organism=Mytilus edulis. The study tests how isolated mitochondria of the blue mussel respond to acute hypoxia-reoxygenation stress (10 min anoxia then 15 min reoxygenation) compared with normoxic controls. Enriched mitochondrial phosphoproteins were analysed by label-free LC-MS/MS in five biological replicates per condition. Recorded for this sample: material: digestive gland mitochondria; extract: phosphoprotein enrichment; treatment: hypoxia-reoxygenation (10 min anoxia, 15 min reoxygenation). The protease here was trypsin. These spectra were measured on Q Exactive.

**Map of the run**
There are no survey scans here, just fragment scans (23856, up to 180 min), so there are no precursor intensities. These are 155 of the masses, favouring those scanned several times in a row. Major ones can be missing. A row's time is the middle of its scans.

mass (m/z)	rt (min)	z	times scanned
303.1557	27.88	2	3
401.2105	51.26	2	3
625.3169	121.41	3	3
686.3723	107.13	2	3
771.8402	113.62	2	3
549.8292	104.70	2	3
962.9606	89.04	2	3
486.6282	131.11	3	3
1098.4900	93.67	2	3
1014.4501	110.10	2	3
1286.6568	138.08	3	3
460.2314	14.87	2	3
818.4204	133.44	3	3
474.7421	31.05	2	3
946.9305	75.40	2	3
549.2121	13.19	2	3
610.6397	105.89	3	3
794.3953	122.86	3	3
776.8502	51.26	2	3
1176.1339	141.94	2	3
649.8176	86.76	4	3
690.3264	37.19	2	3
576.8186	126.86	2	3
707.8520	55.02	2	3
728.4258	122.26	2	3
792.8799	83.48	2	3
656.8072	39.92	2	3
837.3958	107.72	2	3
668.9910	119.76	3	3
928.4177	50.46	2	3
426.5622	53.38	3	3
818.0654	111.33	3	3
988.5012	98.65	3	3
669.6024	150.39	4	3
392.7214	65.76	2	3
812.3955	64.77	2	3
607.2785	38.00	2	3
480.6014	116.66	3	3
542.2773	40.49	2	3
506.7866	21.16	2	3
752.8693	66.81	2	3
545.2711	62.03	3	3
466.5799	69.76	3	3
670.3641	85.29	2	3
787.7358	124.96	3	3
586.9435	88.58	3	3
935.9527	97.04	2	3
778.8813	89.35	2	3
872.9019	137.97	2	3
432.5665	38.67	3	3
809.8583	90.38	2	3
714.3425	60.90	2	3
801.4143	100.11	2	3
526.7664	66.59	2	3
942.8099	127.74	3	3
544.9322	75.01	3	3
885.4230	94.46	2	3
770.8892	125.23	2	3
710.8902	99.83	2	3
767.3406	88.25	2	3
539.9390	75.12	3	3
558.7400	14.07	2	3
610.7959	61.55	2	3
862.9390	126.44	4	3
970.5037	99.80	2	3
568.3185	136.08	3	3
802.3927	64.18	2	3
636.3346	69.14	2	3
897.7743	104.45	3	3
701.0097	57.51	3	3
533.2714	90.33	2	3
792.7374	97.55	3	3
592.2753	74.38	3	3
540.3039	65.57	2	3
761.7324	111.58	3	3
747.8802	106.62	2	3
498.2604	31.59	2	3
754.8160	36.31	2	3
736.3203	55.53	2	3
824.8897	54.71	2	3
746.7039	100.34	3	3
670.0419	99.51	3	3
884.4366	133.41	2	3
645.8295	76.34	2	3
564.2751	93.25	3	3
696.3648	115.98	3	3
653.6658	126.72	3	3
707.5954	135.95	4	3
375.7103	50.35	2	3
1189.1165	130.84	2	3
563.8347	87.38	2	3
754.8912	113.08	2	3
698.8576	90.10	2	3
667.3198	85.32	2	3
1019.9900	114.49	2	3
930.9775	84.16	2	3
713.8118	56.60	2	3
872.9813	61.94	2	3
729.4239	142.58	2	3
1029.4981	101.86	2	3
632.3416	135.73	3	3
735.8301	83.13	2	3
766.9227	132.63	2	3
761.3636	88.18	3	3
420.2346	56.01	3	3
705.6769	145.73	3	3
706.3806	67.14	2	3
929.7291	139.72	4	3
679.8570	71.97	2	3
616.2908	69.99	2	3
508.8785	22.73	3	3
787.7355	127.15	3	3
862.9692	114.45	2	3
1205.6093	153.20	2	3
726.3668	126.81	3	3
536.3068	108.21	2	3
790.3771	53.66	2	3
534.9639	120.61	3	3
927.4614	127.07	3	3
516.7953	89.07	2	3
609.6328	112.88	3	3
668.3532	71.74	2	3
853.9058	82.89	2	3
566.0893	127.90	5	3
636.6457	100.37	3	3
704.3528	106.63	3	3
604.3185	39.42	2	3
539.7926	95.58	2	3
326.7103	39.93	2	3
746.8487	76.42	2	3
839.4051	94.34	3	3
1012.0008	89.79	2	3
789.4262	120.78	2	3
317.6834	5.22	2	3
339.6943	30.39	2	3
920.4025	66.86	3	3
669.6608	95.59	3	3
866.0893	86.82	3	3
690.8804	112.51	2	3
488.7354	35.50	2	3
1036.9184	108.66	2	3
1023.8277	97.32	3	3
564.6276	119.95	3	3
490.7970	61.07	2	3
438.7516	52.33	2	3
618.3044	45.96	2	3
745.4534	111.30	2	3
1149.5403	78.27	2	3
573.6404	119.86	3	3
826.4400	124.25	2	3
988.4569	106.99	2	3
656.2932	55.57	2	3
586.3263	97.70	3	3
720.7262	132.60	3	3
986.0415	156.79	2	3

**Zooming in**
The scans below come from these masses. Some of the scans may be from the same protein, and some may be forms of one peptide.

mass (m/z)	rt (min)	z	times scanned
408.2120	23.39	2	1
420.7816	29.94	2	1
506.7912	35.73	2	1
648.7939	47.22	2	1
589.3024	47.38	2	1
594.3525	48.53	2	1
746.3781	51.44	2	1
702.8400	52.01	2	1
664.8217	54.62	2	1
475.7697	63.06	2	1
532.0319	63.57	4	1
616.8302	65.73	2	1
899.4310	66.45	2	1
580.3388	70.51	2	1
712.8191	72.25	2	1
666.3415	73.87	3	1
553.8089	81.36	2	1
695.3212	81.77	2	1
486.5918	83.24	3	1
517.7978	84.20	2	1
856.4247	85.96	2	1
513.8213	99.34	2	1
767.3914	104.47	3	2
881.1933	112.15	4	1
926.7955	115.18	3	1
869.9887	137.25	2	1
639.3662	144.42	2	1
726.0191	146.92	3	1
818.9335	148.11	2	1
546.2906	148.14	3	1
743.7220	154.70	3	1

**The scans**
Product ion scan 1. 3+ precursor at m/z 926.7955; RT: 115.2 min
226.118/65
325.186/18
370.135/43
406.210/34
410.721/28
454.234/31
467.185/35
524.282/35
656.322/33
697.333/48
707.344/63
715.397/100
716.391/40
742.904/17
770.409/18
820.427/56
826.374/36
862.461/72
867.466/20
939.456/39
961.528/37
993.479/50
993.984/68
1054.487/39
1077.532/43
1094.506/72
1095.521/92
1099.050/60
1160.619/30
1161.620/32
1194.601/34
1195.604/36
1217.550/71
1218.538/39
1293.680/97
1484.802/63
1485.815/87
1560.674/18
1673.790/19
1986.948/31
Ranking:
- TGNNPVPLPSKLDDIYDLEYQC(+57.02)VK (fairly confident, 90%)
Fragment annotation:
226.118/65 [none]
325.186/18 [none]
370.135/43 [b4-17]
406.210/34 [y3]
410.721/28 [none]
454.234/31 [none]
467.185/35 [b5-17]
524.282/35 [none]
656.322/33 [internal-PSKLDD]
697.333/48 [y5]
707.344/63 [none]
715.397/100 [none]
716.391/40 [none]
742.904/17 [none]
770.409/18 [none]
820.427/56 [none]
826.374/36 [y6]
862.461/72 [none]
867.466/20 [none]
939.456/39 [y7]
961.528/37 [none]
993.479/50 [y16^2+]
993.984/68 [y16^2+ isotope]
1054.487/39 [y8]
1077.532/43 [none]
1094.506/72 [none]
1095.521/92 [none]
1099.050/60 [none]
1160.619/30 [none]
1161.620/32 [none]
1194.601/34 [none]
1195.604/36 [none]
1217.550/71 [y9]
1218.538/39 [none]
1293.680/97 [none]
1484.802/63 [none]
1485.815/87 [none]
1560.674/18 [y12]
1673.790/19 [none]
1986.948/31 [none]

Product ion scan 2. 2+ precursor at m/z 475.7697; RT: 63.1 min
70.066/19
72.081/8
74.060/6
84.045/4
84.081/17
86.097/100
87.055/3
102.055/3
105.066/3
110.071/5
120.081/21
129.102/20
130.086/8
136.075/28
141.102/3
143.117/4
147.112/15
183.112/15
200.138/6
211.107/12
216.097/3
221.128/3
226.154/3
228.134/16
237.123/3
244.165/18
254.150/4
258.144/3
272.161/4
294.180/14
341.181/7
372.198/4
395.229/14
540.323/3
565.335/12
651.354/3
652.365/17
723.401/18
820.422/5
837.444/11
Ranking:
- LNASGLTFK (confident, 99%)
Fragment annotation:
70.066/19 [none]
72.081/8 [none]
74.060/6 [immonium T]
84.045/4 [none]
84.081/17 [immonium K-17]
86.097/100 [immonium L/I]
87.055/3 [immonium N]
102.055/3 [none]
105.066/3 [none]
110.071/5 [none]
120.081/21 [immonium F]
129.102/20 [y1-18]
130.086/8 [y1-17]
136.075/28 [none]
141.102/3 [none]
143.117/4 [none]
147.112/15 [y1]
183.112/15 [none]
200.138/6 [a2]
211.107/12 [b2-17]
216.097/3 [internal-ASG]
221.128/3 [none]
226.154/3 [none]
228.134/16 [b2]
237.123/3 [none]
244.165/18 [none]
254.150/4 [internal-GLT-18]
258.144/3 [internal-SGL]
272.161/4 [internal-GLT]
294.180/14 [y2]
341.181/7 [none]
372.198/4 [none]
395.229/14 [y3]
540.323/3 [none]
565.335/12 [y5]
651.354/3 [none]
652.365/17 [y6]
723.401/18 [y7]
820.422/5 [y8-17]
837.444/11 [y8]

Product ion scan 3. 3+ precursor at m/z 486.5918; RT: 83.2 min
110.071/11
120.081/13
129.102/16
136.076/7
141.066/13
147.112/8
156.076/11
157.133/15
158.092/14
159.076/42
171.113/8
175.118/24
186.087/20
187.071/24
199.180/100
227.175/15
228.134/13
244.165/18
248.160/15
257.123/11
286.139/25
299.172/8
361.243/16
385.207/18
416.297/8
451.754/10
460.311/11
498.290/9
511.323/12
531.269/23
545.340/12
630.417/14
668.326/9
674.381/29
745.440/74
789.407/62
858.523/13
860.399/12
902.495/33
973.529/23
Ranking:
- DALNAAIDEEIKR (confident, 99%)
Fragment annotation:
110.071/11 [none]
120.081/13 [none]
129.102/16 [none]
136.076/7 [none]
141.066/13 [none]
147.112/8 [none]
156.076/11 [none]
157.133/15 [none]
158.092/14 [y1-17]
159.076/42 [a2]
171.113/8 [none]
175.118/24 [y1]
186.087/20 [none]
187.071/24 [b2]
199.180/100 [none]
227.175/15 [none]
228.134/13 [none]
244.165/18 [none]
248.160/15 [none]
257.123/11 [internal-NAA]
286.139/25 [none]
299.172/8 [internal-ALN]
361.243/16 [none]
385.207/18 [none]
416.297/8 [y3]
451.754/10 [y7^2+]
460.311/11 [none]
498.290/9 [none]
511.323/12 [none]
531.269/23 [none]
545.340/12 [y4]
630.417/14 [none]
668.326/9 [none]
674.381/29 [y5]
745.440/74 [none]
789.407/62 [y6]
858.523/13 [none]
860.399/12 [none]
902.495/33 [y7]
973.529/23 [y8]

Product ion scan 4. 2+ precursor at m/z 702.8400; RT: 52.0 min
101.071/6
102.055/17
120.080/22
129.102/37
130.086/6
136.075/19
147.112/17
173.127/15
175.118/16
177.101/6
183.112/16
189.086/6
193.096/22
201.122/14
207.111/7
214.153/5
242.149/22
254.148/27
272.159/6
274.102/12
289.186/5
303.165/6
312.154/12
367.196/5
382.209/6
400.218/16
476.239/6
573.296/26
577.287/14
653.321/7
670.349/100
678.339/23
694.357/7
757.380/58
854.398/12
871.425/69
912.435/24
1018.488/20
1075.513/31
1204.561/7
Ranking:
- LSEGFNSPPATER (confident, 99%)
Fragment annotation:
101.071/6 [none]
102.055/17 [immonium E]
120.080/22 [immonium F]
129.102/37 [none]
130.086/6 [none]
136.075/19 [none]
147.112/17 [none]
173.127/15 [a2]
175.118/16 [y1]
177.101/6 [none]
183.112/16 [b2-18]
189.086/6 [none]
193.096/22 [none]
201.122/14 [b2]
207.111/7 [none]
214.153/5 [none]
242.149/22 [none]
254.148/27 [none]
272.159/6 [none]
274.102/12 [internal-SEG]
289.186/5 [none]
303.165/6 [none]
312.154/12 [b3-18]
367.196/5 [internal-PPAT]
382.209/6 [none]
400.218/16 [none]
476.239/6 [y4]
573.296/26 [y5]
577.287/14 [none]
653.321/7 [y6-17]
670.349/100 [y6]
678.339/23 [none]
694.357/7 [none]
757.380/58 [y7]
854.398/12 [y8-17]
871.425/69 [y8]
912.435/24 [none]
1018.488/20 [y9]
1075.513/31 [y10]
1204.561/7 [y11]

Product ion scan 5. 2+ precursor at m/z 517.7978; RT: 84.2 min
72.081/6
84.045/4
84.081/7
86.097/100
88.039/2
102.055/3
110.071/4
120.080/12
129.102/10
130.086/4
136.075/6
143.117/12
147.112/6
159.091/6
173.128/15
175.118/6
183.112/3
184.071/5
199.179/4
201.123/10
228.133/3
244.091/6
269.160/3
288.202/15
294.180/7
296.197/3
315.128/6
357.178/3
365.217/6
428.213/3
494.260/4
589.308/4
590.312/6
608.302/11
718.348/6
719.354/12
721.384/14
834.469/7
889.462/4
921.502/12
Ranking:
- ISIINEAFK (confident, 99%)
Fragment annotation:
72.081/6 [none]
84.045/4 [immonium E-18]
84.081/7 [immonium K-17]
86.097/100 [immonium L/I]
88.039/2 [none]
102.055/3 [immonium E]
110.071/4 [none]
120.080/12 [immonium F]
129.102/10 [y1-18]
130.086/4 [y1-17]
136.075/6 [none]
143.117/12 [none]
147.112/6 [y1]
159.091/6 [none]
173.128/15 [a2]
175.118/6 [none]
183.112/3 [b2-18]
184.071/5 [none]
199.179/4 [none]
201.123/10 [b2]
228.133/3 [internal-IN]
244.091/6 [internal-NE]
269.160/3 [none]
288.202/15 [none]
294.180/7 [y2]
296.197/3 [b3-18]
315.128/6 [internal-NEA]
357.178/3 [internal-INE]
365.217/6 [y3]
428.213/3 [internal-INEA]
494.260/4 [y4]
589.308/4 [none]
590.312/6 [none]
608.302/11 [y5]
718.348/6 [none]
719.354/12 [none]
721.384/14 [y6]
834.469/7 [y7]
889.462/4 [none]
921.502/12 [y8]

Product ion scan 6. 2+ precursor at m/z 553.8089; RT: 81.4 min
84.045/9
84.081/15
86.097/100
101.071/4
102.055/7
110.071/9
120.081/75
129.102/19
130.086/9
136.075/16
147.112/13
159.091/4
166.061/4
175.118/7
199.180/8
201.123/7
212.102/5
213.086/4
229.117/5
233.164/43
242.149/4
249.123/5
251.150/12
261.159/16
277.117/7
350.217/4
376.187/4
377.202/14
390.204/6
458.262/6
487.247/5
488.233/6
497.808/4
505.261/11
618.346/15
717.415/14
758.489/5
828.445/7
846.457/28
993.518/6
Ranking:
- LFEVIQTEK (confident, 99%)
Fragment annotation:
84.045/9 [immonium E-18]
84.081/15 [immonium K-17]
86.097/100 [immonium L/I]
101.071/4 [immonium Q]
102.055/7 [immonium E]
110.071/9 [none]
120.081/75 [immonium F]
129.102/19 [y1-18]
130.086/9 [y1-17]
136.075/16 [none]
147.112/13 [y1]
159.091/4 [none]
166.061/4 [none]
175.118/7 [none]
199.180/8 [none]
201.123/7 [internal-EV-28]
212.102/5 [none]
213.086/4 [none]
229.117/5 [internal-EV]
233.164/43 [a2]
242.149/4 [internal-IQ]
249.123/5 [internal-FE-28]
251.150/12 [none]
261.159/16 [b2]
277.117/7 [internal-FE]
350.217/4 [none]
376.187/4 [internal-FEV]
377.202/14 [y3]
390.204/6 [b3]
458.262/6 [none]
487.247/5 [y4-18]
488.233/6 [y4-17]
497.808/4 [none]
505.261/11 [y4]
618.346/15 [y5]
717.415/14 [y6]
758.489/5 [none]
828.445/7 [y7-18]
846.457/28 [y7]
993.518/6 [y8]

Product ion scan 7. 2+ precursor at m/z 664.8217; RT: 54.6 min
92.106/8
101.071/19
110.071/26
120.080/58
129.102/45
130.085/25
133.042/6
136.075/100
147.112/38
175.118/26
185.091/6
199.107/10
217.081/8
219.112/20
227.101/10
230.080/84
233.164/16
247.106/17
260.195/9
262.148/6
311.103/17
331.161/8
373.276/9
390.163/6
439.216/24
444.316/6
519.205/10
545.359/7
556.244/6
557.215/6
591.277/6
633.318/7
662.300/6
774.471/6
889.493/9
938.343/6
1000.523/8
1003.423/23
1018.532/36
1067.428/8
Ranking:
- YM(+15.99)EDTQTALIK (confident, 99%)
Fragment annotation:
92.106/8 [none]
101.071/19 [immonium Q]
110.071/26 [none]
120.080/58 [none]
129.102/45 [y1-18]
130.085/25 [y1-17]
133.042/6 [none]
136.075/100 [immonium Y]
147.112/38 [y1]
175.118/26 [none]
185.091/6 [none]
199.107/10 [none]
217.081/8 [none]
219.112/20 [none]
227.101/10 [none]
230.080/84 [none]
233.164/16 [none]
247.106/17 [b2-64]
260.195/9 [y2]
262.148/6 [none]
311.103/17 [b2]
331.161/8 [internal-TQT]
373.276/9 [y3]
390.163/6 [none]
439.216/24 [none]
444.316/6 [y4]
519.205/10 [none]
545.359/7 [y5]
556.244/6 [none]
557.215/6 [none]
591.277/6 [none]
633.318/7 [none]
662.300/6 [none]
774.471/6 [y7]
889.493/9 [y8]
938.343/6 [b8-18]
1000.523/8 [y9-18]
1003.423/23 [none]
1018.532/36 [y9]
1067.428/8 [none]

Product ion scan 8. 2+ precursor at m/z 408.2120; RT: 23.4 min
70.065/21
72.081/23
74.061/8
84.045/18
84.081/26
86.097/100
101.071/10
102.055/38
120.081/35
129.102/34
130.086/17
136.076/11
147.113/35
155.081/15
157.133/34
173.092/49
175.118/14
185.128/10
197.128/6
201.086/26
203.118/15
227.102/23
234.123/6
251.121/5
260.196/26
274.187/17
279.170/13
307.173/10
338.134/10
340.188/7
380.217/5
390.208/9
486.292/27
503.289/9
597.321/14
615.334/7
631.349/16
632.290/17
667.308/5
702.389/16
Ranking:
- AEEPEIK (confident, 98%)
Fragment annotation:
70.065/21 [immonium P]
72.081/23 [none]
74.061/8 [none]
84.045/18 [immonium E-18]
84.081/26 [immonium K-17]
86.097/100 [immonium L/I]
101.071/10 [none]
102.055/38 [immonium E]
120.081/35 [none]
129.102/34 [y1-18]
130.086/17 [y1-17]
136.076/11 [none]
147.113/35 [y1]
155.081/15 [none]
157.133/34 [none]
173.092/49 [a2]
175.118/14 [none]
185.128/10 [none]
197.128/6 [none]
201.086/26 [b2]
203.118/15 [none]
227.102/23 [internal-EP]
234.123/6 [none]
251.121/5 [none]
260.196/26 [y2]
274.187/17 [none]
279.170/13 [none]
307.173/10 [none]
338.134/10 [none]
340.188/7 [internal-PEI]
380.217/5 [none]
390.208/9 [none]
486.292/27 [y4]
503.289/9 [none]
597.321/14 [y5-18]
615.334/7 [y5]
631.349/16 [none]
632.290/17 [none]
667.308/5 [none]
702.389/16 [none]

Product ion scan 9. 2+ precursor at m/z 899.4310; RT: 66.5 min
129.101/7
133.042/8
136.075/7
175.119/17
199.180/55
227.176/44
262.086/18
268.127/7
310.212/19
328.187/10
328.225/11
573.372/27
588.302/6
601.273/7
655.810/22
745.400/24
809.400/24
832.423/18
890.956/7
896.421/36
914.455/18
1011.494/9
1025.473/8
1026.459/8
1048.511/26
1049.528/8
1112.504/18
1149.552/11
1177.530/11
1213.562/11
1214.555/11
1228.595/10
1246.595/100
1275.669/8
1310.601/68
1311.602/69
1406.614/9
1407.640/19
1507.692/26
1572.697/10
Ranking:
- IITC(+57.02)PTSESPQM(+15.99)YVR (confident, 99%)
Fragment annotation:
129.101/7 [none]
133.042/8 [immonium C(cam)]
136.075/7 [immonium Y]
175.119/17 [y1]
199.180/55 [a2]
227.176/44 [b2]
262.086/18 [internal-TC(+57.02)]
268.127/7 [none]
310.212/19 [b3-18]
328.187/10 [none]
328.225/11 [b3]
573.372/27 [none]
588.302/6 [none]
601.273/7 [none]
655.810/22 [y11^2+]
745.400/24 [y6-64]
809.400/24 [y6]
832.423/18 [none]
890.956/7 [none]
896.421/36 [y7]
914.455/18 [none]
1011.494/9 [none]
1025.473/8 [y8]
1026.459/8 [none]
1048.511/26 [y9-64]
1049.528/8 [none]
1112.504/18 [y9]
1149.552/11 [y10-64]
1177.530/11 [none]
1213.562/11 [y10]
1214.555/11 [b11]
1228.595/10 [none]
1246.595/100 [none]
1275.669/8 [none]
1310.601/68 [y11]
1311.602/69 [y11 isotope]
1406.614/9 [none]
1407.640/19 [none]
1507.692/26 [y13-64]
1572.697/10 [none]

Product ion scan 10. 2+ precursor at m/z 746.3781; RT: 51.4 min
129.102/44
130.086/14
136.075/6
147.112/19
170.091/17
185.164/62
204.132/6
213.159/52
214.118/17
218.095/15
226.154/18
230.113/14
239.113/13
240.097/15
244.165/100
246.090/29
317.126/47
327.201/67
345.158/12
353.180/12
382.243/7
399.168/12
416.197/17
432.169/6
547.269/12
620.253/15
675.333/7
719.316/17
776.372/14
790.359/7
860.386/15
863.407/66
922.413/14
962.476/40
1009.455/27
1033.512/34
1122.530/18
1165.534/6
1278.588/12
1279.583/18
Ranking:
- QQIISSQDC(+57.02)TIAK (fairly confident, 90%)
Fragment annotation:
129.102/44 [y1-18]
130.086/14 [y1-17]
136.075/6 [none]
147.112/19 [y1]
170.091/17 [none]
185.164/62 [none]
204.132/6 [none]
213.159/52 [none]
214.118/17 [none]
218.095/15 [none]
226.154/18 [none]
230.113/14 [none]
239.113/13 [b2-18]
240.097/15 [b2-17]
244.165/100 [none]
246.090/29 [none]
317.126/47 [none]
327.201/67 [none]
345.158/12 [none]
353.180/12 [b3-17]
382.243/7 [none]
399.168/12 [none]
416.197/17 [none]
432.169/6 [none]
547.269/12 [none]
620.253/15 [none]
675.333/7 [none]
719.316/17 [none]
776.372/14 [none]
790.359/7 [none]
860.386/15 [none]
863.407/66 [none]
922.413/14 [y8]
962.476/40 [none]
1009.455/27 [y9]
1033.512/34 [none]
1122.530/18 [y10]
1165.534/6 [none]
1278.588/12 [none]
1279.583/18 [none]
Further peaks fit a co-eluting peptide: IVNMAVSTQTSDPK, charge 2, m/z 745.88; its peaks: b2 213.159, y2 244.165, b3 327.201, y5 547.269, y6 675.333, y8 863.407, y9 962.476, y10 1033.512

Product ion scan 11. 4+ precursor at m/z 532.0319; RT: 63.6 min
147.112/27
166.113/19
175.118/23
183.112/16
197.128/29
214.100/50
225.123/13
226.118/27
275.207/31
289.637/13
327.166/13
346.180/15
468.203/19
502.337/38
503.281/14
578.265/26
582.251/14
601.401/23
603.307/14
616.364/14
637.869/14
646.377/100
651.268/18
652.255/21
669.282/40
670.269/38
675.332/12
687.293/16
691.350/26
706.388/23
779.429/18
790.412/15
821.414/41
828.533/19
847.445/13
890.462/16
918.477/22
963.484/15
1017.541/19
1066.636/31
Ranking:
- QLEDNSFPQTHNIVGAVKK (fairly confident, 90%)
Fragment annotation:
147.112/27 [y1]
166.113/19 [none]
175.118/23 [none]
183.112/16 [none]
197.128/29 [none]
214.100/50 [none]
225.123/13 [b2-17]
226.118/27 [internal-PQ]
275.207/31 [y2]
289.637/13 [none]
327.166/13 [internal-PQT]
346.180/15 [none]
468.203/19 [b4-18]
502.337/38 [y5]
503.281/14 [none]
578.265/26 [internal-PQTHN]
582.251/14 [b5-18]
601.401/23 [y6]
603.307/14 [none]
616.364/14 [none]
637.869/14 [y12-17^2+]
646.377/100 [y12^2+]
651.268/18 [none]
652.255/21 [none]
669.282/40 [b6-18]
670.269/38 [b6-17]
675.332/12 [none]
687.293/16 [b6]
691.350/26 [internal-PQTHNI]
706.388/23 [none]
779.429/18 [none]
790.412/15 [none]
821.414/41 [none]
828.533/19 [y8]
847.445/13 [none]
890.462/16 [none]
918.477/22 [none]
963.484/15 [none]
1017.541/19 [none]
1066.636/31 [y10]

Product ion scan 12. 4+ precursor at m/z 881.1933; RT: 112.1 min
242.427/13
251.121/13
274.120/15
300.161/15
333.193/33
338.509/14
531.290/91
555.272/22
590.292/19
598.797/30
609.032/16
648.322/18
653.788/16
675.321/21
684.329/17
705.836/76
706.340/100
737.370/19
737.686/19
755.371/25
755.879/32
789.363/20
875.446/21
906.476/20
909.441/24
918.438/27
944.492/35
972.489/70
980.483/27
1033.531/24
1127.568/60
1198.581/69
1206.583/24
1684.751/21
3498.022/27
Ranking:
- ADFANRPSIHSVDVLTEGGKDIAFANYTPTWK selected as M+1 (fairly confident, 90%)
Fragment annotation:
242.427/13 [none]
251.121/13 [none]
274.120/15 [none]
300.161/15 [none]
333.193/33 [y2]
338.509/14 [none]
531.290/91 [y4]
555.272/22 [b10^2+]
590.292/19 [b11-17^2+]
598.797/30 [b11^2+]
609.032/16 [none]
648.322/18 [b12^2+]
653.788/16 [none]
675.321/21 [b6]
684.329/17 [none]
705.836/76 [b13^2+]
706.340/100 [b13^2+ isotope]
737.370/19 [b21^3+]
737.686/19 [none]
755.371/25 [b14^2+]
755.879/32 [b14^2+ isotope]
789.363/20 [none]
875.446/21 [none]
906.476/20 [none]
909.441/24 [y7]
918.438/27 [b17-17^2+]
944.492/35 [a9]
972.489/70 [b9]
980.483/27 [y8]
1033.531/24 [none]
1127.568/60 [y9]
1198.581/69 [y10]
1206.583/24 [none]
1684.751/21 [none]
3498.022/27 [none]

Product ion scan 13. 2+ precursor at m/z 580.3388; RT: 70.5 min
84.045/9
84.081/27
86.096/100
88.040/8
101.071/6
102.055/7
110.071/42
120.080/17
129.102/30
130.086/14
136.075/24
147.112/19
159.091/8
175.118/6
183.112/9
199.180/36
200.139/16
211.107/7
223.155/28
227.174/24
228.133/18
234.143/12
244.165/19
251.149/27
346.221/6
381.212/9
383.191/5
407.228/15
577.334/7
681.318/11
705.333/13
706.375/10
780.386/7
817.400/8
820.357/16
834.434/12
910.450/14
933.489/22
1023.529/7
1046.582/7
Ranking:
- ILVQEGIYPK (confident, 99%)
Fragment annotation:
84.045/9 [immonium E-18]
84.081/27 [immonium K-17]
86.096/100 [immonium L/I]
88.040/8 [none]
101.071/6 [immonium Q]
102.055/7 [immonium E]
110.071/42 [none]
120.080/17 [none]
129.102/30 [y1-18]
130.086/14 [y1-17]
136.075/24 [immonium Y]
147.112/19 [y1]
159.091/8 [none]
175.118/6 [none]
183.112/9 [none]
199.180/36 [a2]
200.139/16 [internal-VQ-28]
211.107/7 [none]
223.155/28 [none]
227.174/24 [b2]
228.133/18 [internal-VQ]
234.143/12 [none]
244.165/19 [y2]
251.149/27 [none]
346.221/6 [none]
381.212/9 [none]
383.191/5 [none]
407.228/15 [y3]
577.334/7 [y5]
681.318/11 [none]
705.333/13 [none]
706.375/10 [y6]
780.386/7 [none]
817.400/8 [y7-17]
820.357/16 [none]
834.434/12 [y7]
910.450/14 [none]
933.489/22 [none]
1023.529/7 [none]
1046.582/7 [y9]
Further peaks fit a co-eluting peptide: HLIDSDVFSK, charge 2, m/z 580.80; its peaks: y2 234.143, b2 251.149, y3 381.212, b6 681.318, b7 780.386, y8 910.450, y9 1023.529

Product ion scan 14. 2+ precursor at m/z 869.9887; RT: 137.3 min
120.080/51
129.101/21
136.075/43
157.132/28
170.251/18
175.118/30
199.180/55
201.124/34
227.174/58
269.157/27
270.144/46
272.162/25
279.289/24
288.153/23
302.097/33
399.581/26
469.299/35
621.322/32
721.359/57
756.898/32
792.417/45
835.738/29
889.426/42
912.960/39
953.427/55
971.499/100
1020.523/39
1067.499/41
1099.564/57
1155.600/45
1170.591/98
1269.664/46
Ranking: unidentified

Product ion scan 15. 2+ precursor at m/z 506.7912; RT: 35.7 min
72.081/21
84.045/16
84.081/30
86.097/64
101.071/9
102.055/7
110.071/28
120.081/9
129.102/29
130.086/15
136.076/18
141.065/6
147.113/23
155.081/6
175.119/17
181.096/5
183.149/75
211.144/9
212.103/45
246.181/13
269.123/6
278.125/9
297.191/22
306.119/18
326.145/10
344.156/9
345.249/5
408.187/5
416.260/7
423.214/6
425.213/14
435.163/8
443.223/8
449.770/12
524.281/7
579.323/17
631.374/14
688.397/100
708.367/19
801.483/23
Ranking:
- GGPIGGQTVVK (confident, 99%)
Fragment annotation:
72.081/21 [immonium V]
84.045/16 [immonium Q-17]
84.081/30 [immonium K-17]
86.097/64 [immonium L/I]
101.071/9 [immonium Q]
102.055/7 [none]
110.071/28 [none]
120.081/9 [none]
129.102/29 [y1-18]
130.086/15 [y1-17]
136.076/18 [none]
141.065/6 [none]
147.113/23 [y1]
155.081/6 [internal-GP]
175.119/17 [none]
181.096/5 [none]
183.149/75 [internal-PI-28]
211.144/9 [internal-PI]
212.103/45 [b3]
246.181/13 [y2]
269.123/6 [none]
278.125/9 [none]
297.191/22 [none]
306.119/18 [none]
326.145/10 [none]
344.156/9 [internal-GGQT]
345.249/5 [y3]
408.187/5 [none]
416.260/7 [none]
423.214/6 [none]
425.213/14 [none]
435.163/8 [none]
443.223/8 [none]
449.770/12 [y9^2+]
524.281/7 [none]
579.323/17 [none]
631.374/14 [y6]
688.397/100 [y7]
708.367/19 [none]
801.483/23 [y8]

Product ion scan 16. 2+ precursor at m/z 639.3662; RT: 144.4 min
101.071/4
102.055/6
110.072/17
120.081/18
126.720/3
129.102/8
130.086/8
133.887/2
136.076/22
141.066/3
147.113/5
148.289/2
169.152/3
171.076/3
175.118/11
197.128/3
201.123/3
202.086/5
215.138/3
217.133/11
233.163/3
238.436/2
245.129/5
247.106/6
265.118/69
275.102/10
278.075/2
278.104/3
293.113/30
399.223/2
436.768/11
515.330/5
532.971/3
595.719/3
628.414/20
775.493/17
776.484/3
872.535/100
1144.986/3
Ranking:
- EYIPFLNLLR (confident, 99%)
Fragment annotation:
101.071/4 [none]
102.055/6 [a1]
110.072/17 [none]
120.081/18 [immonium F]
126.720/3 [none]
129.102/8 [none]
130.086/8 [none]
133.887/2 [none]
136.076/22 [immonium Y]
141.066/3 [none]
147.113/5 [none]
148.289/2 [none]
169.152/3 [none]
171.076/3 [none]
175.118/11 [y1]
197.128/3 [none]
201.123/3 [none]
202.086/5 [none]
215.138/3 [none]
217.133/11 [internal-PF-28]
233.163/3 [none]
238.436/2 [none]
245.129/5 [internal-PF]
247.106/6 [none]
265.118/69 [a2]
275.102/10 [b2-18]
278.075/2 [none]
278.104/3 [none]
293.113/30 [b2]
399.223/2 [none]
436.768/11 [y7^2+]
515.330/5 [y4]
532.971/3 [none]
595.719/3 [none]
628.414/20 [y5]
775.493/17 [none]
776.484/3 [none]
872.535/100 [y7]
1144.986/3 [none]

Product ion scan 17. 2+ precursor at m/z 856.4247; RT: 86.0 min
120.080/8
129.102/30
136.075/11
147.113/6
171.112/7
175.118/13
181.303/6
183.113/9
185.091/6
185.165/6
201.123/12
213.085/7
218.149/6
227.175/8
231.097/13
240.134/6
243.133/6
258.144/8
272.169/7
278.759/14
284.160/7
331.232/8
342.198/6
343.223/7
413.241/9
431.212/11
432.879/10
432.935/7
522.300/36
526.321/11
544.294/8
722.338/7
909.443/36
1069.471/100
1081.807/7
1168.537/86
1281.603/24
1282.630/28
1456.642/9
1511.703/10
Ranking:
- VTTEIVC(+57.02)SQGDSFLR (fairly confident, 90%)
Fragment annotation:
120.080/8 [immonium F]
129.102/30 [none]
136.075/11 [none]
147.113/6 [none]
171.112/7 [none]
175.118/13 [y1]
181.303/6 [none]
183.113/9 [b2-18]
185.091/6 [none]
185.165/6 [none]
201.123/12 [b2]
213.085/7 [internal-TE-18]
218.149/6 [none]
227.175/8 [none]
231.097/13 [internal-TE]
240.134/6 [none]
243.133/6 [internal-EI]
258.144/8 [none]
272.169/7 [none]
278.759/14 [none]
284.160/7 [b3-18]
331.232/8 [none]
342.198/6 [internal-EIV]
343.223/7 [none]
413.241/9 [none]
431.212/11 [b4]
432.879/10 [none]
432.935/7 [none]
522.300/36 [y4]
526.321/11 [none]
544.294/8 [b5]
722.338/7 [none]
909.443/36 [y8]
1069.471/100 [y9]
1081.807/7 [none]
1168.537/86 [y10]
1281.603/24 [y11]
1282.630/28 [none]
1456.642/9 [none]
1511.703/10 [y13]

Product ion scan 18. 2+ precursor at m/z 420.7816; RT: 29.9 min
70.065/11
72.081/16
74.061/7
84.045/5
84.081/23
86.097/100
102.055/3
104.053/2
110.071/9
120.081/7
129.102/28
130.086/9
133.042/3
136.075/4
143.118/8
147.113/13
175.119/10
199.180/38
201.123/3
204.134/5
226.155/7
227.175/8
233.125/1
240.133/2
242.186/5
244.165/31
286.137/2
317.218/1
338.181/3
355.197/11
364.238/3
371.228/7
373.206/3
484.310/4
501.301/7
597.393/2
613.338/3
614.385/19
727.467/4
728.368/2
Ranking:
- LILKEPK (fairly confident, 95%)
Fragment annotation:
70.065/11 [immonium P]
72.081/16 [none]
74.061/7 [none]
84.045/5 [immonium E-18]
84.081/23 [immonium K-17]
86.097/100 [immonium L/I]
102.055/3 [immonium E]
104.053/2 [none]
110.071/9 [none]
120.081/7 [none]
129.102/28 [y1-18]
130.086/9 [y1-17]
133.042/3 [none]
136.075/4 [none]
143.118/8 [none]
147.113/13 [y1]
175.119/10 [none]
199.180/38 [a2]
201.123/3 [none]
204.134/5 [none]
226.155/7 [y2-18]
227.175/8 [b2]
233.125/1 [none]
240.133/2 [none]
242.186/5 [internal-LK]
244.165/31 [y2]
286.137/2 [none]
317.218/1 [none]
338.181/3 [none]
355.197/11 [y3-18]
364.238/3 [y6^2+]
371.228/7 [internal-LKE]
373.206/3 [y3]
484.310/4 [internal-ILKE]
501.301/7 [y4]
597.393/2 [b5]
613.338/3 [none]
614.385/19 [y5]
727.467/4 [y6]
728.368/2 [none]

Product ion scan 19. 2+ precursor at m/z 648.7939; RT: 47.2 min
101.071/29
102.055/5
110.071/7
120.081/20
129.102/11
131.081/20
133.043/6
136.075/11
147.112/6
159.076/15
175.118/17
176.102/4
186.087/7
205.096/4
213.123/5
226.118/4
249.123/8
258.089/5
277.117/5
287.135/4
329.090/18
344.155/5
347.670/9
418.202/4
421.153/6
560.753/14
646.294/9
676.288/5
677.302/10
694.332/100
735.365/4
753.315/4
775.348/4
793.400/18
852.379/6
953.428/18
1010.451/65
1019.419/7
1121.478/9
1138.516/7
Ranking:
- SAQGC(+57.02)VPC(+57.02)YVR (confident, 99%)
Fragment annotation:
101.071/29 [immonium Q]
102.055/5 [none]
110.071/7 [none]
120.081/20 [none]
129.102/11 [none]
131.081/20 [a2]
133.043/6 [immonium C(cam)]
136.075/11 [immonium Y]
147.112/6 [none]
159.076/15 [b2]
175.118/17 [y1]
176.102/4 [none]
186.087/7 [internal-QG]
205.096/4 [none]
213.123/5 [none]
226.118/4 [none]
249.123/8 [none]
258.089/5 [internal-PC(+57.02)]
277.117/5 [none]
287.135/4 [b3]
329.090/18 [none]
344.155/5 [b4]
347.670/9 [y5^2+]
418.202/4 [none]
421.153/6 [internal-PC(+57.02)Y]
560.753/14 [none]
646.294/9 [none]
676.288/5 [none]
677.302/10 [y5-17]
694.332/100 [y5]
735.365/4 [none]
753.315/4 [none]
775.348/4 [none]
793.400/18 [y6]
852.379/6 [none]
953.428/18 [y7]
1010.451/65 [y8]
1019.419/7 [none]
1121.478/9 [y9-17]
1138.516/7 [y9]

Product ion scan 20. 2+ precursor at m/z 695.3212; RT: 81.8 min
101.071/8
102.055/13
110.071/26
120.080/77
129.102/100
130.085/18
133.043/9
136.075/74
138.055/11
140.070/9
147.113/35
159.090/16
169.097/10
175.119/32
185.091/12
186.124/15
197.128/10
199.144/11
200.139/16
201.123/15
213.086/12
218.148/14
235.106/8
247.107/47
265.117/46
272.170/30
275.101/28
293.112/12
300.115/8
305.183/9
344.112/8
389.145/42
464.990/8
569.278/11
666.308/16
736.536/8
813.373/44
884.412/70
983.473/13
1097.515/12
Ranking:
- EYNVAFMETSAK (confident, 99%)
Fragment annotation:
101.071/8 [none]
102.055/13 [a1]
110.071/26 [none]
120.080/77 [immonium F]
129.102/100 [y1-18]
130.085/18 [y1-17]
133.043/9 [none]
136.075/74 [immonium Y]
138.055/11 [none]
140.070/9 [none]
147.113/35 [y1]
159.090/16 [none]
169.097/10 [none]
175.119/32 [none]
185.091/12 [none]
186.124/15 [none]
197.128/10 [none]
199.144/11 [none]
200.139/16 [y2-18]
201.123/15 [y2-17]
213.086/12 [none]
218.148/14 [y2]
235.106/8 [none]
247.107/47 [none]
265.117/46 [a2]
272.170/30 [none]
275.101/28 [b2-18]
293.112/12 [b2]
300.115/8 [none]
305.183/9 [y3]
344.112/8 [none]
389.145/42 [b3-18]
464.990/8 [none]
569.278/11 [none]
666.308/16 [y6]
736.536/8 [none]
813.373/44 [y7]
884.412/70 [y8]
983.473/13 [y9]
1097.515/12 [y10]

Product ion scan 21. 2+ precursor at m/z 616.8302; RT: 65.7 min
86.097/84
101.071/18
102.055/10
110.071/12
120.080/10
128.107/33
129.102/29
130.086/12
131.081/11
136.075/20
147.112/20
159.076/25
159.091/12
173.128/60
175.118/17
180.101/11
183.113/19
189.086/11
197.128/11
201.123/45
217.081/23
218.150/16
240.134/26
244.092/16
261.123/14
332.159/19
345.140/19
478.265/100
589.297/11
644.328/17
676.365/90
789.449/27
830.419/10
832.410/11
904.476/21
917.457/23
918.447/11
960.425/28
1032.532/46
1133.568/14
Ranking:
- VTGADLPTPYAK (confident, 99%)
Fragment annotation:
86.097/84 [immonium L/I]
101.071/18 [none]
102.055/10 [none]
110.071/12 [none]
120.080/10 [none]
128.107/33 [none]
129.102/29 [y1-18]
130.086/12 [y1-17]
131.081/11 [internal-TG-28]
136.075/20 [immonium Y]
147.112/20 [y1]
159.076/25 [internal-TG]
159.091/12 [none]
173.128/60 [a2]
175.118/17 [none]
180.101/11 [none]
183.113/19 [b2-18]
189.086/11 [none]
197.128/11 [none]
201.123/45 [b2]
217.081/23 [none]
218.150/16 [y2]
240.134/26 [b3-18]
244.092/16 [internal-GAD]
261.123/14 [internal-PY]
332.159/19 [internal-PYA]
345.140/19 [internal-TGAD]
478.265/100 [y4]
589.297/11 [none]
644.328/17 [none]
676.365/90 [y6]
789.449/27 [y7]
830.419/10 [none]
832.410/11 [none]
904.476/21 [y8]
917.457/23 [none]
918.447/11 [none]
960.425/28 [none]
1032.532/46 [y10]
1133.568/14 [none]

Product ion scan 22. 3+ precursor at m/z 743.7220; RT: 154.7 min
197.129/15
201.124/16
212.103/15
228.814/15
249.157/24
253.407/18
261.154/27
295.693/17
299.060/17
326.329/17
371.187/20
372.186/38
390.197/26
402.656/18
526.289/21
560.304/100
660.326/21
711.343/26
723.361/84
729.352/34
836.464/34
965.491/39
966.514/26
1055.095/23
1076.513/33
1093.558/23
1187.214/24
Ranking:
- QFVDGLSYLLQEIYGIENK (fairly confident, 90%)
Fragment annotation:
197.129/15 [none]
201.124/16 [internal-LS]
212.103/15 [none]
228.814/15 [none]
249.157/24 [none]
253.407/18 [none]
261.154/27 [y2]
295.693/17 [none]
299.060/17 [none]
326.329/17 [none]
371.187/20 [none]
372.186/38 [y3-18]
390.197/26 [y3]
402.656/18 [none]
526.289/21 [none]
560.304/100 [y5]
660.326/21 [b6]
711.343/26 [none]
723.361/84 [y6]
729.352/34 [b7-18]
836.464/34 [y7]
965.491/39 [y8]
966.514/26 [none]
1055.095/23 [none]
1076.513/33 [y9-17]
1093.558/23 [y9]
1187.214/24 [none]

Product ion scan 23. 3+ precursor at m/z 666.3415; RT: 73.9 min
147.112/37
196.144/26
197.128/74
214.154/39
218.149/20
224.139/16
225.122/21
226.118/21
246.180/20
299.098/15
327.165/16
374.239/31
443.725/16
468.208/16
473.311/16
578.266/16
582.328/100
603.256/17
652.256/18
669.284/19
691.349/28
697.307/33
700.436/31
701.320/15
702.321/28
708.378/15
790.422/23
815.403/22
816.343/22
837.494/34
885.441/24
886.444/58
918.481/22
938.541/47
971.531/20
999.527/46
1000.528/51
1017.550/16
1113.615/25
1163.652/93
Compared with scan 11, the neutral mass is about 128.10 Da lighter. Recurring here: that scan's y1. Moved by the same mass, divided by the ion's charge: scan 11's y5 to 374.239 (y4 here), y6 to 473.311 (y5 here), y8 to 700.436 (y7 here), y10 to 938.541 (y9 here), y12^2+ to 582.328 (y11^2+ here).
Ranking:
- QLEDNSFPQTHNIVGAVK (fairly confident, 90%)
Fragment annotation:
147.112/37 [y1]
196.144/26 [none]
197.128/74 [none]
214.154/39 [a2]
218.149/20 [none]
224.139/16 [b2-18]
225.122/21 [b2-17]
226.118/21 [internal-PQ]
246.180/20 [y2]
299.098/15 [none]
327.165/16 [internal-PQT]
374.239/31 [y4]
443.725/16 [none]
468.208/16 [b4-18]
473.311/16 [y5]
578.266/16 [internal-PQTHN]
582.328/100 [y11^2+]
603.256/17 [none]
652.256/18 [none]
669.284/19 [b6-18]
691.349/28 [internal-PQTHNI]
697.307/33 [b12-18^2+]
700.436/31 [y7]
701.320/15 [none]
702.321/28 [none]
708.378/15 [none]
790.422/23 [none]
815.403/22 [none]
816.343/22 [b7-18]
837.494/34 [y8]
885.441/24 [none]
886.444/58 [none]
918.481/22 [none]
938.541/47 [y9]
971.531/20 [none]
999.527/46 [none]
1000.528/51 [none]
1017.550/16 [none]
1113.615/25 [none]
1163.652/93 [y11]

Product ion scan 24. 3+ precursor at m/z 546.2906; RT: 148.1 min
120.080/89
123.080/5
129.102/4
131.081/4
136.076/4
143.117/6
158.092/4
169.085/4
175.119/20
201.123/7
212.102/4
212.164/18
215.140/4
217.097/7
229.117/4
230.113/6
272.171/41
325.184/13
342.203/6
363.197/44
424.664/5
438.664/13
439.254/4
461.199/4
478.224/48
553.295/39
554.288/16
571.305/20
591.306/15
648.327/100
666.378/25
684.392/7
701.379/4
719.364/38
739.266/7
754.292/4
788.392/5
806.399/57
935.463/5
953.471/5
Ranking:
- QTILDIFSAGIDTSR (confident, 99%)
Fragment annotation:
120.080/89 [immonium F]
123.080/5 [none]
129.102/4 [none]
131.081/4 [none]
136.076/4 [none]
143.117/6 [none]
158.092/4 [y1-17]
169.085/4 [none]
175.119/20 [y1]
201.123/7 [internal-LD-28]
212.102/4 [b2-18]
212.164/18 [none]
215.140/4 [internal-TI]
217.097/7 [none]
229.117/4 [internal-LD]
230.113/6 [b2]
272.171/41 [none]
325.184/13 [b3-18]
342.203/6 [internal-ILD]
363.197/44 [y3]
424.664/5 [none]
438.664/13 [none]
439.254/4 [b4-17]
461.199/4 [y4-17]
478.224/48 [y4]
553.295/39 [b5-18]
554.288/16 [none]
571.305/20 [b5]
591.306/15 [y5]
648.327/100 [y6]
666.378/25 [b6-18]
684.392/7 [b6]
701.379/4 [none]
719.364/38 [y7]
739.266/7 [none]
754.292/4 [none]
788.392/5 [y8-18]
806.399/57 [y8]
935.463/5 [y9-18]
953.471/5 [y9]

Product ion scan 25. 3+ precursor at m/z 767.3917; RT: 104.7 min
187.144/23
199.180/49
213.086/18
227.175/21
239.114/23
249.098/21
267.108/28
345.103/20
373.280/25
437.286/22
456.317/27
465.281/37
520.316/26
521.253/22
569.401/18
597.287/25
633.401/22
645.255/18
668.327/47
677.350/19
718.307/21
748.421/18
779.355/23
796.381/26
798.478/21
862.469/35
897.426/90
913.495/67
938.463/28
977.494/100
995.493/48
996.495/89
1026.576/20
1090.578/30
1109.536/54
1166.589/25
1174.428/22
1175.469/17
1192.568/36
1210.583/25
Ranking: not identified

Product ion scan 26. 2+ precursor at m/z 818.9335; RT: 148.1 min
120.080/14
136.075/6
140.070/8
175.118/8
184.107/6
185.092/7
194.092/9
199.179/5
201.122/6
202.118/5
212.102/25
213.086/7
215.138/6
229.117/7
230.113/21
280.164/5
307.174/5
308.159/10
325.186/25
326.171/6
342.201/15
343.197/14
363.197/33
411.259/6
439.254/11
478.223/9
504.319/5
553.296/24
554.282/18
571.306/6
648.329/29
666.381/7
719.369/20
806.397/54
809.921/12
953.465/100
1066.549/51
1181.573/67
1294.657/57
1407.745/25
The same neutral mass as scan 24, in a different charge state and at about the same time. Recurring here: that scan's b5, y1, y3, y4, y6, y7, y8 and y9.
Ranking:
- QTILDIFSAGIDTSR (confident, 99%)
Fragment annotation:
120.080/14 [immonium F]
136.075/6 [none]
140.070/8 [none]
175.118/8 [y1]
184.107/6 [none]
185.092/7 [none]
194.092/9 [none]
199.179/5 [none]
201.122/6 [internal-LD-28]
202.118/5 [a2]
212.102/25 [b2-18]
213.086/7 [b2-17]
215.138/6 [internal-TI]
229.117/7 [internal-LD]
230.113/21 [b2]
280.164/5 [none]
307.174/5 [none]
308.159/10 [none]
325.186/25 [b3-18]
326.171/6 [b3-17]
342.201/15 [internal-ILD]
343.197/14 [b3]
363.197/33 [y3]
411.259/6 [none]
439.254/11 [b4-17]
478.223/9 [y4]
504.319/5 [none]
553.296/24 [b5-18]
554.282/18 [b5-17]
571.306/6 [b5]
648.329/29 [y6]
666.381/7 [b6-18]
719.369/20 [y7]
806.397/54 [y8]
809.921/12 [parent-18^2+]
953.465/100 [y9]
1066.549/51 [y10]
1181.573/67 [y11]
1294.657/57 [y12]
1407.745/25 [y13]

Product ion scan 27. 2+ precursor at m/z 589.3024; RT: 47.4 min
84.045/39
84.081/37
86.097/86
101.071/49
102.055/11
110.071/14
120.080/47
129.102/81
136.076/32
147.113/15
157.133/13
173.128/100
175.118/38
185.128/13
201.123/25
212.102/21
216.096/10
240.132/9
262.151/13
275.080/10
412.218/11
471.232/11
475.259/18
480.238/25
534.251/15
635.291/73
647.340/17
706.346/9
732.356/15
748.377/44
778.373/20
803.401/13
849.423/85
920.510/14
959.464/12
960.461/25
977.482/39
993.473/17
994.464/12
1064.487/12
Ranking:
- SLQTIC(+57.02)NVSR (confident, 99%)
Fragment annotation:
84.045/39 [immonium Q-17]
84.081/37 [none]
86.097/86 [immonium L/I]
101.071/49 [immonium Q]
102.055/11 [none]
110.071/14 [none]
120.080/47 [none]
129.102/81 [none]
136.076/32 [none]
147.113/15 [none]
157.133/13 [none]
173.128/100 [a2]
175.118/38 [y1]
185.128/13 [none]
201.123/25 [b2]
212.102/21 [none]
216.096/10 [none]
240.132/9 [none]
262.151/13 [y2]
275.080/10 [internal-C(+57.02)N]
412.218/11 [b4-18]
471.232/11 [none]
475.259/18 [y4]
480.238/25 [y8-18^2+]
534.251/15 [none]
635.291/73 [y5]
647.340/17 [none]
706.346/9 [none]
732.356/15 [none]
748.377/44 [y6]
778.373/20 [none]
803.401/13 [none]
849.423/85 [y7]
920.510/14 [none]
959.464/12 [y8-18]
960.461/25 [y8-17]
977.482/39 [y8]
993.473/17 [none]
994.464/12 [none]
1064.487/12 [none]

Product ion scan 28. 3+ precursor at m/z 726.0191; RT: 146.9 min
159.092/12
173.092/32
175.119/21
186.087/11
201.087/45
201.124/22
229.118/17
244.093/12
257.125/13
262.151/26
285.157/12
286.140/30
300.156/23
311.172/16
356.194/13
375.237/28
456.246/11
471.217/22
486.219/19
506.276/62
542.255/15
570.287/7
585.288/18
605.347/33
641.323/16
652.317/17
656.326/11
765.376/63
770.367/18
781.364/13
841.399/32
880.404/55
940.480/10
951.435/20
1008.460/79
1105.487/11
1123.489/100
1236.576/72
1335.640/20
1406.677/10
Ranking:
- AEVADVANAVIDGADC(+57.02)VMLSR (confident, 99%)
Fragment annotation:
159.092/12 [none]
173.092/32 [a2]
175.119/21 [y1]
186.087/11 [internal-AN]
201.087/45 [b2]
201.124/22 [internal-LS]
229.118/17 [internal-EV]
244.093/12 [internal-DGA]
257.125/13 [internal-ANA]
262.151/26 [y2]
285.157/12 [internal-VAN]
286.140/30 [internal-VAD]
300.156/23 [b3]
311.172/16 [none]
356.194/13 [internal-VANA]
375.237/28 [y3]
456.246/11 [none]
471.217/22 [none]
486.219/19 [b5]
506.276/62 [y4]
542.255/15 [none]
570.287/7 [none]
585.288/18 [b6]
605.347/33 [y5]
641.323/16 [none]
652.317/17 [none]
656.326/11 [b7]
765.376/63 [y6]
770.367/18 [b8]
781.364/13 [none]
841.399/32 [b9]
880.404/55 [y7]
940.480/10 [b10]
951.435/20 [y8]
1008.460/79 [y9]
1105.487/11 [y10-18]
1123.489/100 [y10]
1236.576/72 [y11]
1335.640/20 [y12]
1406.677/10 [y13]

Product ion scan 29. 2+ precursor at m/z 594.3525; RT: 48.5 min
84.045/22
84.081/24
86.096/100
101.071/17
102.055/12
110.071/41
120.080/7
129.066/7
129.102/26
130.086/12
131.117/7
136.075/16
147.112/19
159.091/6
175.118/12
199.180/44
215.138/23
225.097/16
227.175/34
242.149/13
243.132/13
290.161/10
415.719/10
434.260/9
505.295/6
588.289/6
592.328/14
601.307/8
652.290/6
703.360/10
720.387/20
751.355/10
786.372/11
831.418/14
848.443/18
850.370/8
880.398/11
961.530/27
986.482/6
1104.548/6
Ranking:
- ILLQQSASTVK (confident, 99%)
Fragment annotation:
84.045/22 [immonium Q-17]
84.081/24 [immonium K-17]
86.096/100 [immonium L/I]
101.071/17 [immonium Q]
102.055/12 [none]
110.071/41 [none]
120.080/7 [none]
129.066/7 [none]
129.102/26 [y1-18]
130.086/12 [y1-17]
131.117/7 [none]
136.075/16 [none]
147.112/19 [y1]
159.091/6 [none]
175.118/12 [none]
199.180/44 [a2]
215.138/23 [none]
225.097/16 [none]
227.175/34 [b2]
242.149/13 [internal-LQ]
243.132/13 [none]
290.161/10 [none]
415.719/10 [y8-18^2+]
434.260/9 [y4]
505.295/6 [y5]
588.289/6 [none]
592.328/14 [y6]
601.307/8 [none]
652.290/6 [none]
703.360/10 [y7-17]
720.387/20 [y7]
751.355/10 [none]
786.372/11 [none]
831.418/14 [y8-17]
848.443/18 [y8]
850.370/8 [none]
880.398/11 [none]
961.530/27 [y9]
986.482/6 [none]
1104.548/6 [none]

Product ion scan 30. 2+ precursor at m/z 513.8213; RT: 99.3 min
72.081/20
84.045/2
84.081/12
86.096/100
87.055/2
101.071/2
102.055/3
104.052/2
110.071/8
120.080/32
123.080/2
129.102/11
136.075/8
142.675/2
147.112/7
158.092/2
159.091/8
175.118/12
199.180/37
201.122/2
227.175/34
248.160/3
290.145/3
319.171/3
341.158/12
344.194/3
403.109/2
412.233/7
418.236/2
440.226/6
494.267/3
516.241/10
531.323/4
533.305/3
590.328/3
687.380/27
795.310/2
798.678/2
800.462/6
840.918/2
Ranking:
- ILIPGWVTK (confident, 99%)
Fragment annotation:
72.081/20 [immonium V]
84.045/2 [none]
84.081/12 [immonium K-17]
86.096/100 [immonium L/I]
87.055/2 [none]
101.071/2 [none]
102.055/3 [none]
104.052/2 [none]
110.071/8 [none]
120.080/32 [none]
123.080/2 [none]
129.102/11 [y1-18]
136.075/8 [none]
142.675/2 [none]
147.112/7 [y1]
158.092/2 [none]
159.091/8 [immonium W]
175.118/12 [none]
199.180/37 [a2]
201.122/2 [internal-VT]
227.175/34 [b2]
248.160/3 [y2]
290.145/3 [none]
319.171/3 [none]
341.158/12 [internal-PGW]
344.194/3 [y6^2+]
403.109/2 [none]
412.233/7 [none]
418.236/2 [none]
440.226/6 [internal-PGWV]
494.267/3 [none]
516.241/10 [none]
531.323/4 [none]
533.305/3 [y4]
590.328/3 [y5]
687.380/27 [y6]
795.310/2 [none]
798.678/2 [none]
800.462/6 [y7]
840.918/2 [none]

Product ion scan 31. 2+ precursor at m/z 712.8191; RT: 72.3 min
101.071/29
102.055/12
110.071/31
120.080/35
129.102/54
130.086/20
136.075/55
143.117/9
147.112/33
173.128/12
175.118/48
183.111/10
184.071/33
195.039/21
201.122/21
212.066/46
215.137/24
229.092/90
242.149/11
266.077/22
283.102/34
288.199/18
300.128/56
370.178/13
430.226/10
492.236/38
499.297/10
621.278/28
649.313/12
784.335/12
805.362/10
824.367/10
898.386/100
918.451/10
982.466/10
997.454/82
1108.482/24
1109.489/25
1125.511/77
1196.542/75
Ranking:
- NNAQVNYEWMR (confident, 99%)
Fragment annotation:
101.071/29 [immonium Q]
102.055/12 [immonium E]
110.071/31 [none]
120.080/35 [none]
129.102/54 [none]
130.086/20 [none]
136.075/55 [immonium Y]
143.117/9 [none]
147.112/33 [none]
173.128/12 [none]
175.118/48 [y1]
183.111/10 [none]
184.071/33 [none]
195.039/21 [none]
201.122/21 [none]
212.066/46 [b2-17]
215.137/24 [none]
229.092/90 [b2]
242.149/11 [none]
266.077/22 [none]
283.102/34 [b3-17]
288.199/18 [none]
300.128/56 [b3]
370.178/13 [none]
430.226/10 [none]
492.236/38 [y3]
499.297/10 [none]
621.278/28 [y4]
649.313/12 [none]
784.335/12 [y5]
805.362/10 [none]
824.367/10 [none]
898.386/100 [y6]
918.451/10 [none]
982.466/10 [none]
997.454/82 [y7]
1108.482/24 [y8-17]
1109.489/25 [y8-17 isotope]
1125.511/77 [y8]
1196.542/75 [y9]

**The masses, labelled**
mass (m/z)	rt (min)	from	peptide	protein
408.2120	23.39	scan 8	AEEPEIK	ABCD3 (A0A8S3TNV2)
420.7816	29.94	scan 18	LILKEPK	Pyruvate kinase (A0A8S3VRA1)
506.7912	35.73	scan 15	GGPIGGQTVVK	SURF1-like protein (A0A8S3QVN2)
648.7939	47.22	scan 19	SAQGC(+57.02)VPC(+57.02)YVR	Chitin-binding type-2 domain-containing protein (A0A8S3PRA8)
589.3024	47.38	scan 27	SLQTIC(+57.02)NVSR	Pyruvate kinase (A0A8S3VRA1)
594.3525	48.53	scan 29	ILLQQSASTVK	Succinate-semialdehyde dehydrogenase (A0A8S3QK55)
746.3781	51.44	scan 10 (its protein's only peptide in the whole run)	QQIISSQDC(+57.02)TIAK	Ubiquitin carboxyl-terminal hydrolase 24 (A0A8S3TC36) (rests on one peptide)
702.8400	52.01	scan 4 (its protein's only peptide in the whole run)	LSEGFNSPPATER	Tyrosine-protein kinase receptor (A0A8S3TYS2) (rests on one peptide)
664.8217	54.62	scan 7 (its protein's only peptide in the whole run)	YM(+15.99)EDTQTALIK	Integrin alpha third immunoglobulin-like domain-containing protein (A0A8S3VMP7) (rests on one peptide)
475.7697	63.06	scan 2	LNASGLTFK	Sulfotransferase domain-containing protein (A0A8S3R715)
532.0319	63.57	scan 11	QLEDNSFPQTHNIVGAVKK	Pyruvate dehydrogenase E1 component subunit beta (A0A8S3T3Y9)
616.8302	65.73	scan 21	VTGADLPTPYAK	Pyruvate dehydrogenase E1 component subunit beta (A0A8S3T3Y9)
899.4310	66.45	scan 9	IITC(+57.02)PTSESPQM(+15.99)YVR	Pyruvate kinase (A0A8S3VRA1)
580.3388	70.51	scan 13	ILVQEGIYPK	Succinate-semialdehyde dehydrogenase (A0A8S3QK55)
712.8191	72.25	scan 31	NNAQVNYEWMR	Sulfotransferase domain-containing protein (A0A8S3R715)
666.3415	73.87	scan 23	QLEDNSFPQTHNIVGAVK	Pyruvate dehydrogenase E1 component subunit beta (A0A8S3T3Y9)
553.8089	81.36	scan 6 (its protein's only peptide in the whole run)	LFEVIQTEK	non-specific serine/threonine protein kinase (A0A8S3TAA1) (rests on one peptide)
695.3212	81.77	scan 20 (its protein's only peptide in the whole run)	EYNVAFMETSAK	RAB26 (A0A8S3SYB7) (rests on one peptide)
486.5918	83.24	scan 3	DALNAAIDEEIKR	Pyruvate dehydrogenase E1 component subunit beta (A0A8S3T3Y9)
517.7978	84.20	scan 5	ISIINEAFK	Crustacean calcium-binding protein 23,Calcyphosin,Calcyphosin-like protein (A0A8S3RAP9)
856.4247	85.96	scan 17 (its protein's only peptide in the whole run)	VTTEIVC(+57.02)SQGDSFLR	Major facilitator superfamily associated domain-containing protein (A0A8S3V347) (rests on one peptide)
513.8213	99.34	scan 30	ILIPGWVTK	ABCD3 (A0A8S3TNV2)
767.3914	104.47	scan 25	unknown	-
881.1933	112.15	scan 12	ADFANRPSIHSVDVLTEGGKDIAFANYTPTWK selected as M+1	Steroid 21-hydroxylase (A0A8S3THV2)
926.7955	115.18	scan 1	TGNNPVPLPSKLDDIYDLEYQC(+57.02)VK	SURF1-like protein (A0A8S3QVN2)
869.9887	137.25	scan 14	unknown	-
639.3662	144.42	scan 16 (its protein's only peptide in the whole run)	EYIPFLNLLR	Elongator complex protein 1 (A0A8S3U6R8) (rests on one peptide)
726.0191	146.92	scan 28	AEVADVANAVIDGADC(+57.02)VMLSR	Pyruvate kinase (A0A8S3VRA1)
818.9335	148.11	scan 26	QTILDIFSAGIDTSR	Steroid 21-hydroxylase (A0A8S3THV2)
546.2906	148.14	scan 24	QTILDIFSAGIDTSR	Steroid 21-hydroxylase (A0A8S3THV2)
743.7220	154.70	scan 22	QFVDGLSYLLQEIYGIENK	RING-type E3 ubiquitin transferase (A0A8S3QKB5)

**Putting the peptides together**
- Scans 1 and 15: 2 peptides of SURF1-like protein (MEDL_15462, A0A8S3QVN2). These scans cover residues 69-92 and 229-239 of its 285 residues.
- Scans 2 and 31: 2 peptides of Sulfotransferase domain-containing protein (MEDL_15578, A0A8S3R715). These scans cover residues 337-347 and 390-398 of its 420 residues.
- Scans 3, 11, 21 and 23: 4 peptides of Pyruvate dehydrogenase E1 component subunit beta (MEDL_38366, A0A8S3T3Y9). These scans cover residues 37-49 and 325-355 of its 360 residues.
- Scans 8 and 30: 2 peptides of ABCD3 (MEDL_44796, A0A8S3TNV2). These scans cover residues 37-43 and 72-80 of its 171 residues.
- Scans 9, 18, 27 and 28: 4 peptides of Pyruvate kinase (MEDL_68275, A0A8S3VRA1). These scans cover residues 199-205, 328-348, 359-368 and 513-527 of its 548 residues.
- Scans 12, 24 and 26: 2 peptides of Steroid 21-hydroxylase (MEDL_43517, A0A8S3THV2). These scans cover residues 352-383 and 552-566 of its 756 residues.
- Scans 13 and 29: 2 peptides of Succinate-semialdehyde dehydrogenase (MEDL_10638, A0A8S3QK55). These scans cover residues 271-281 and 326-335 of its 513 residues.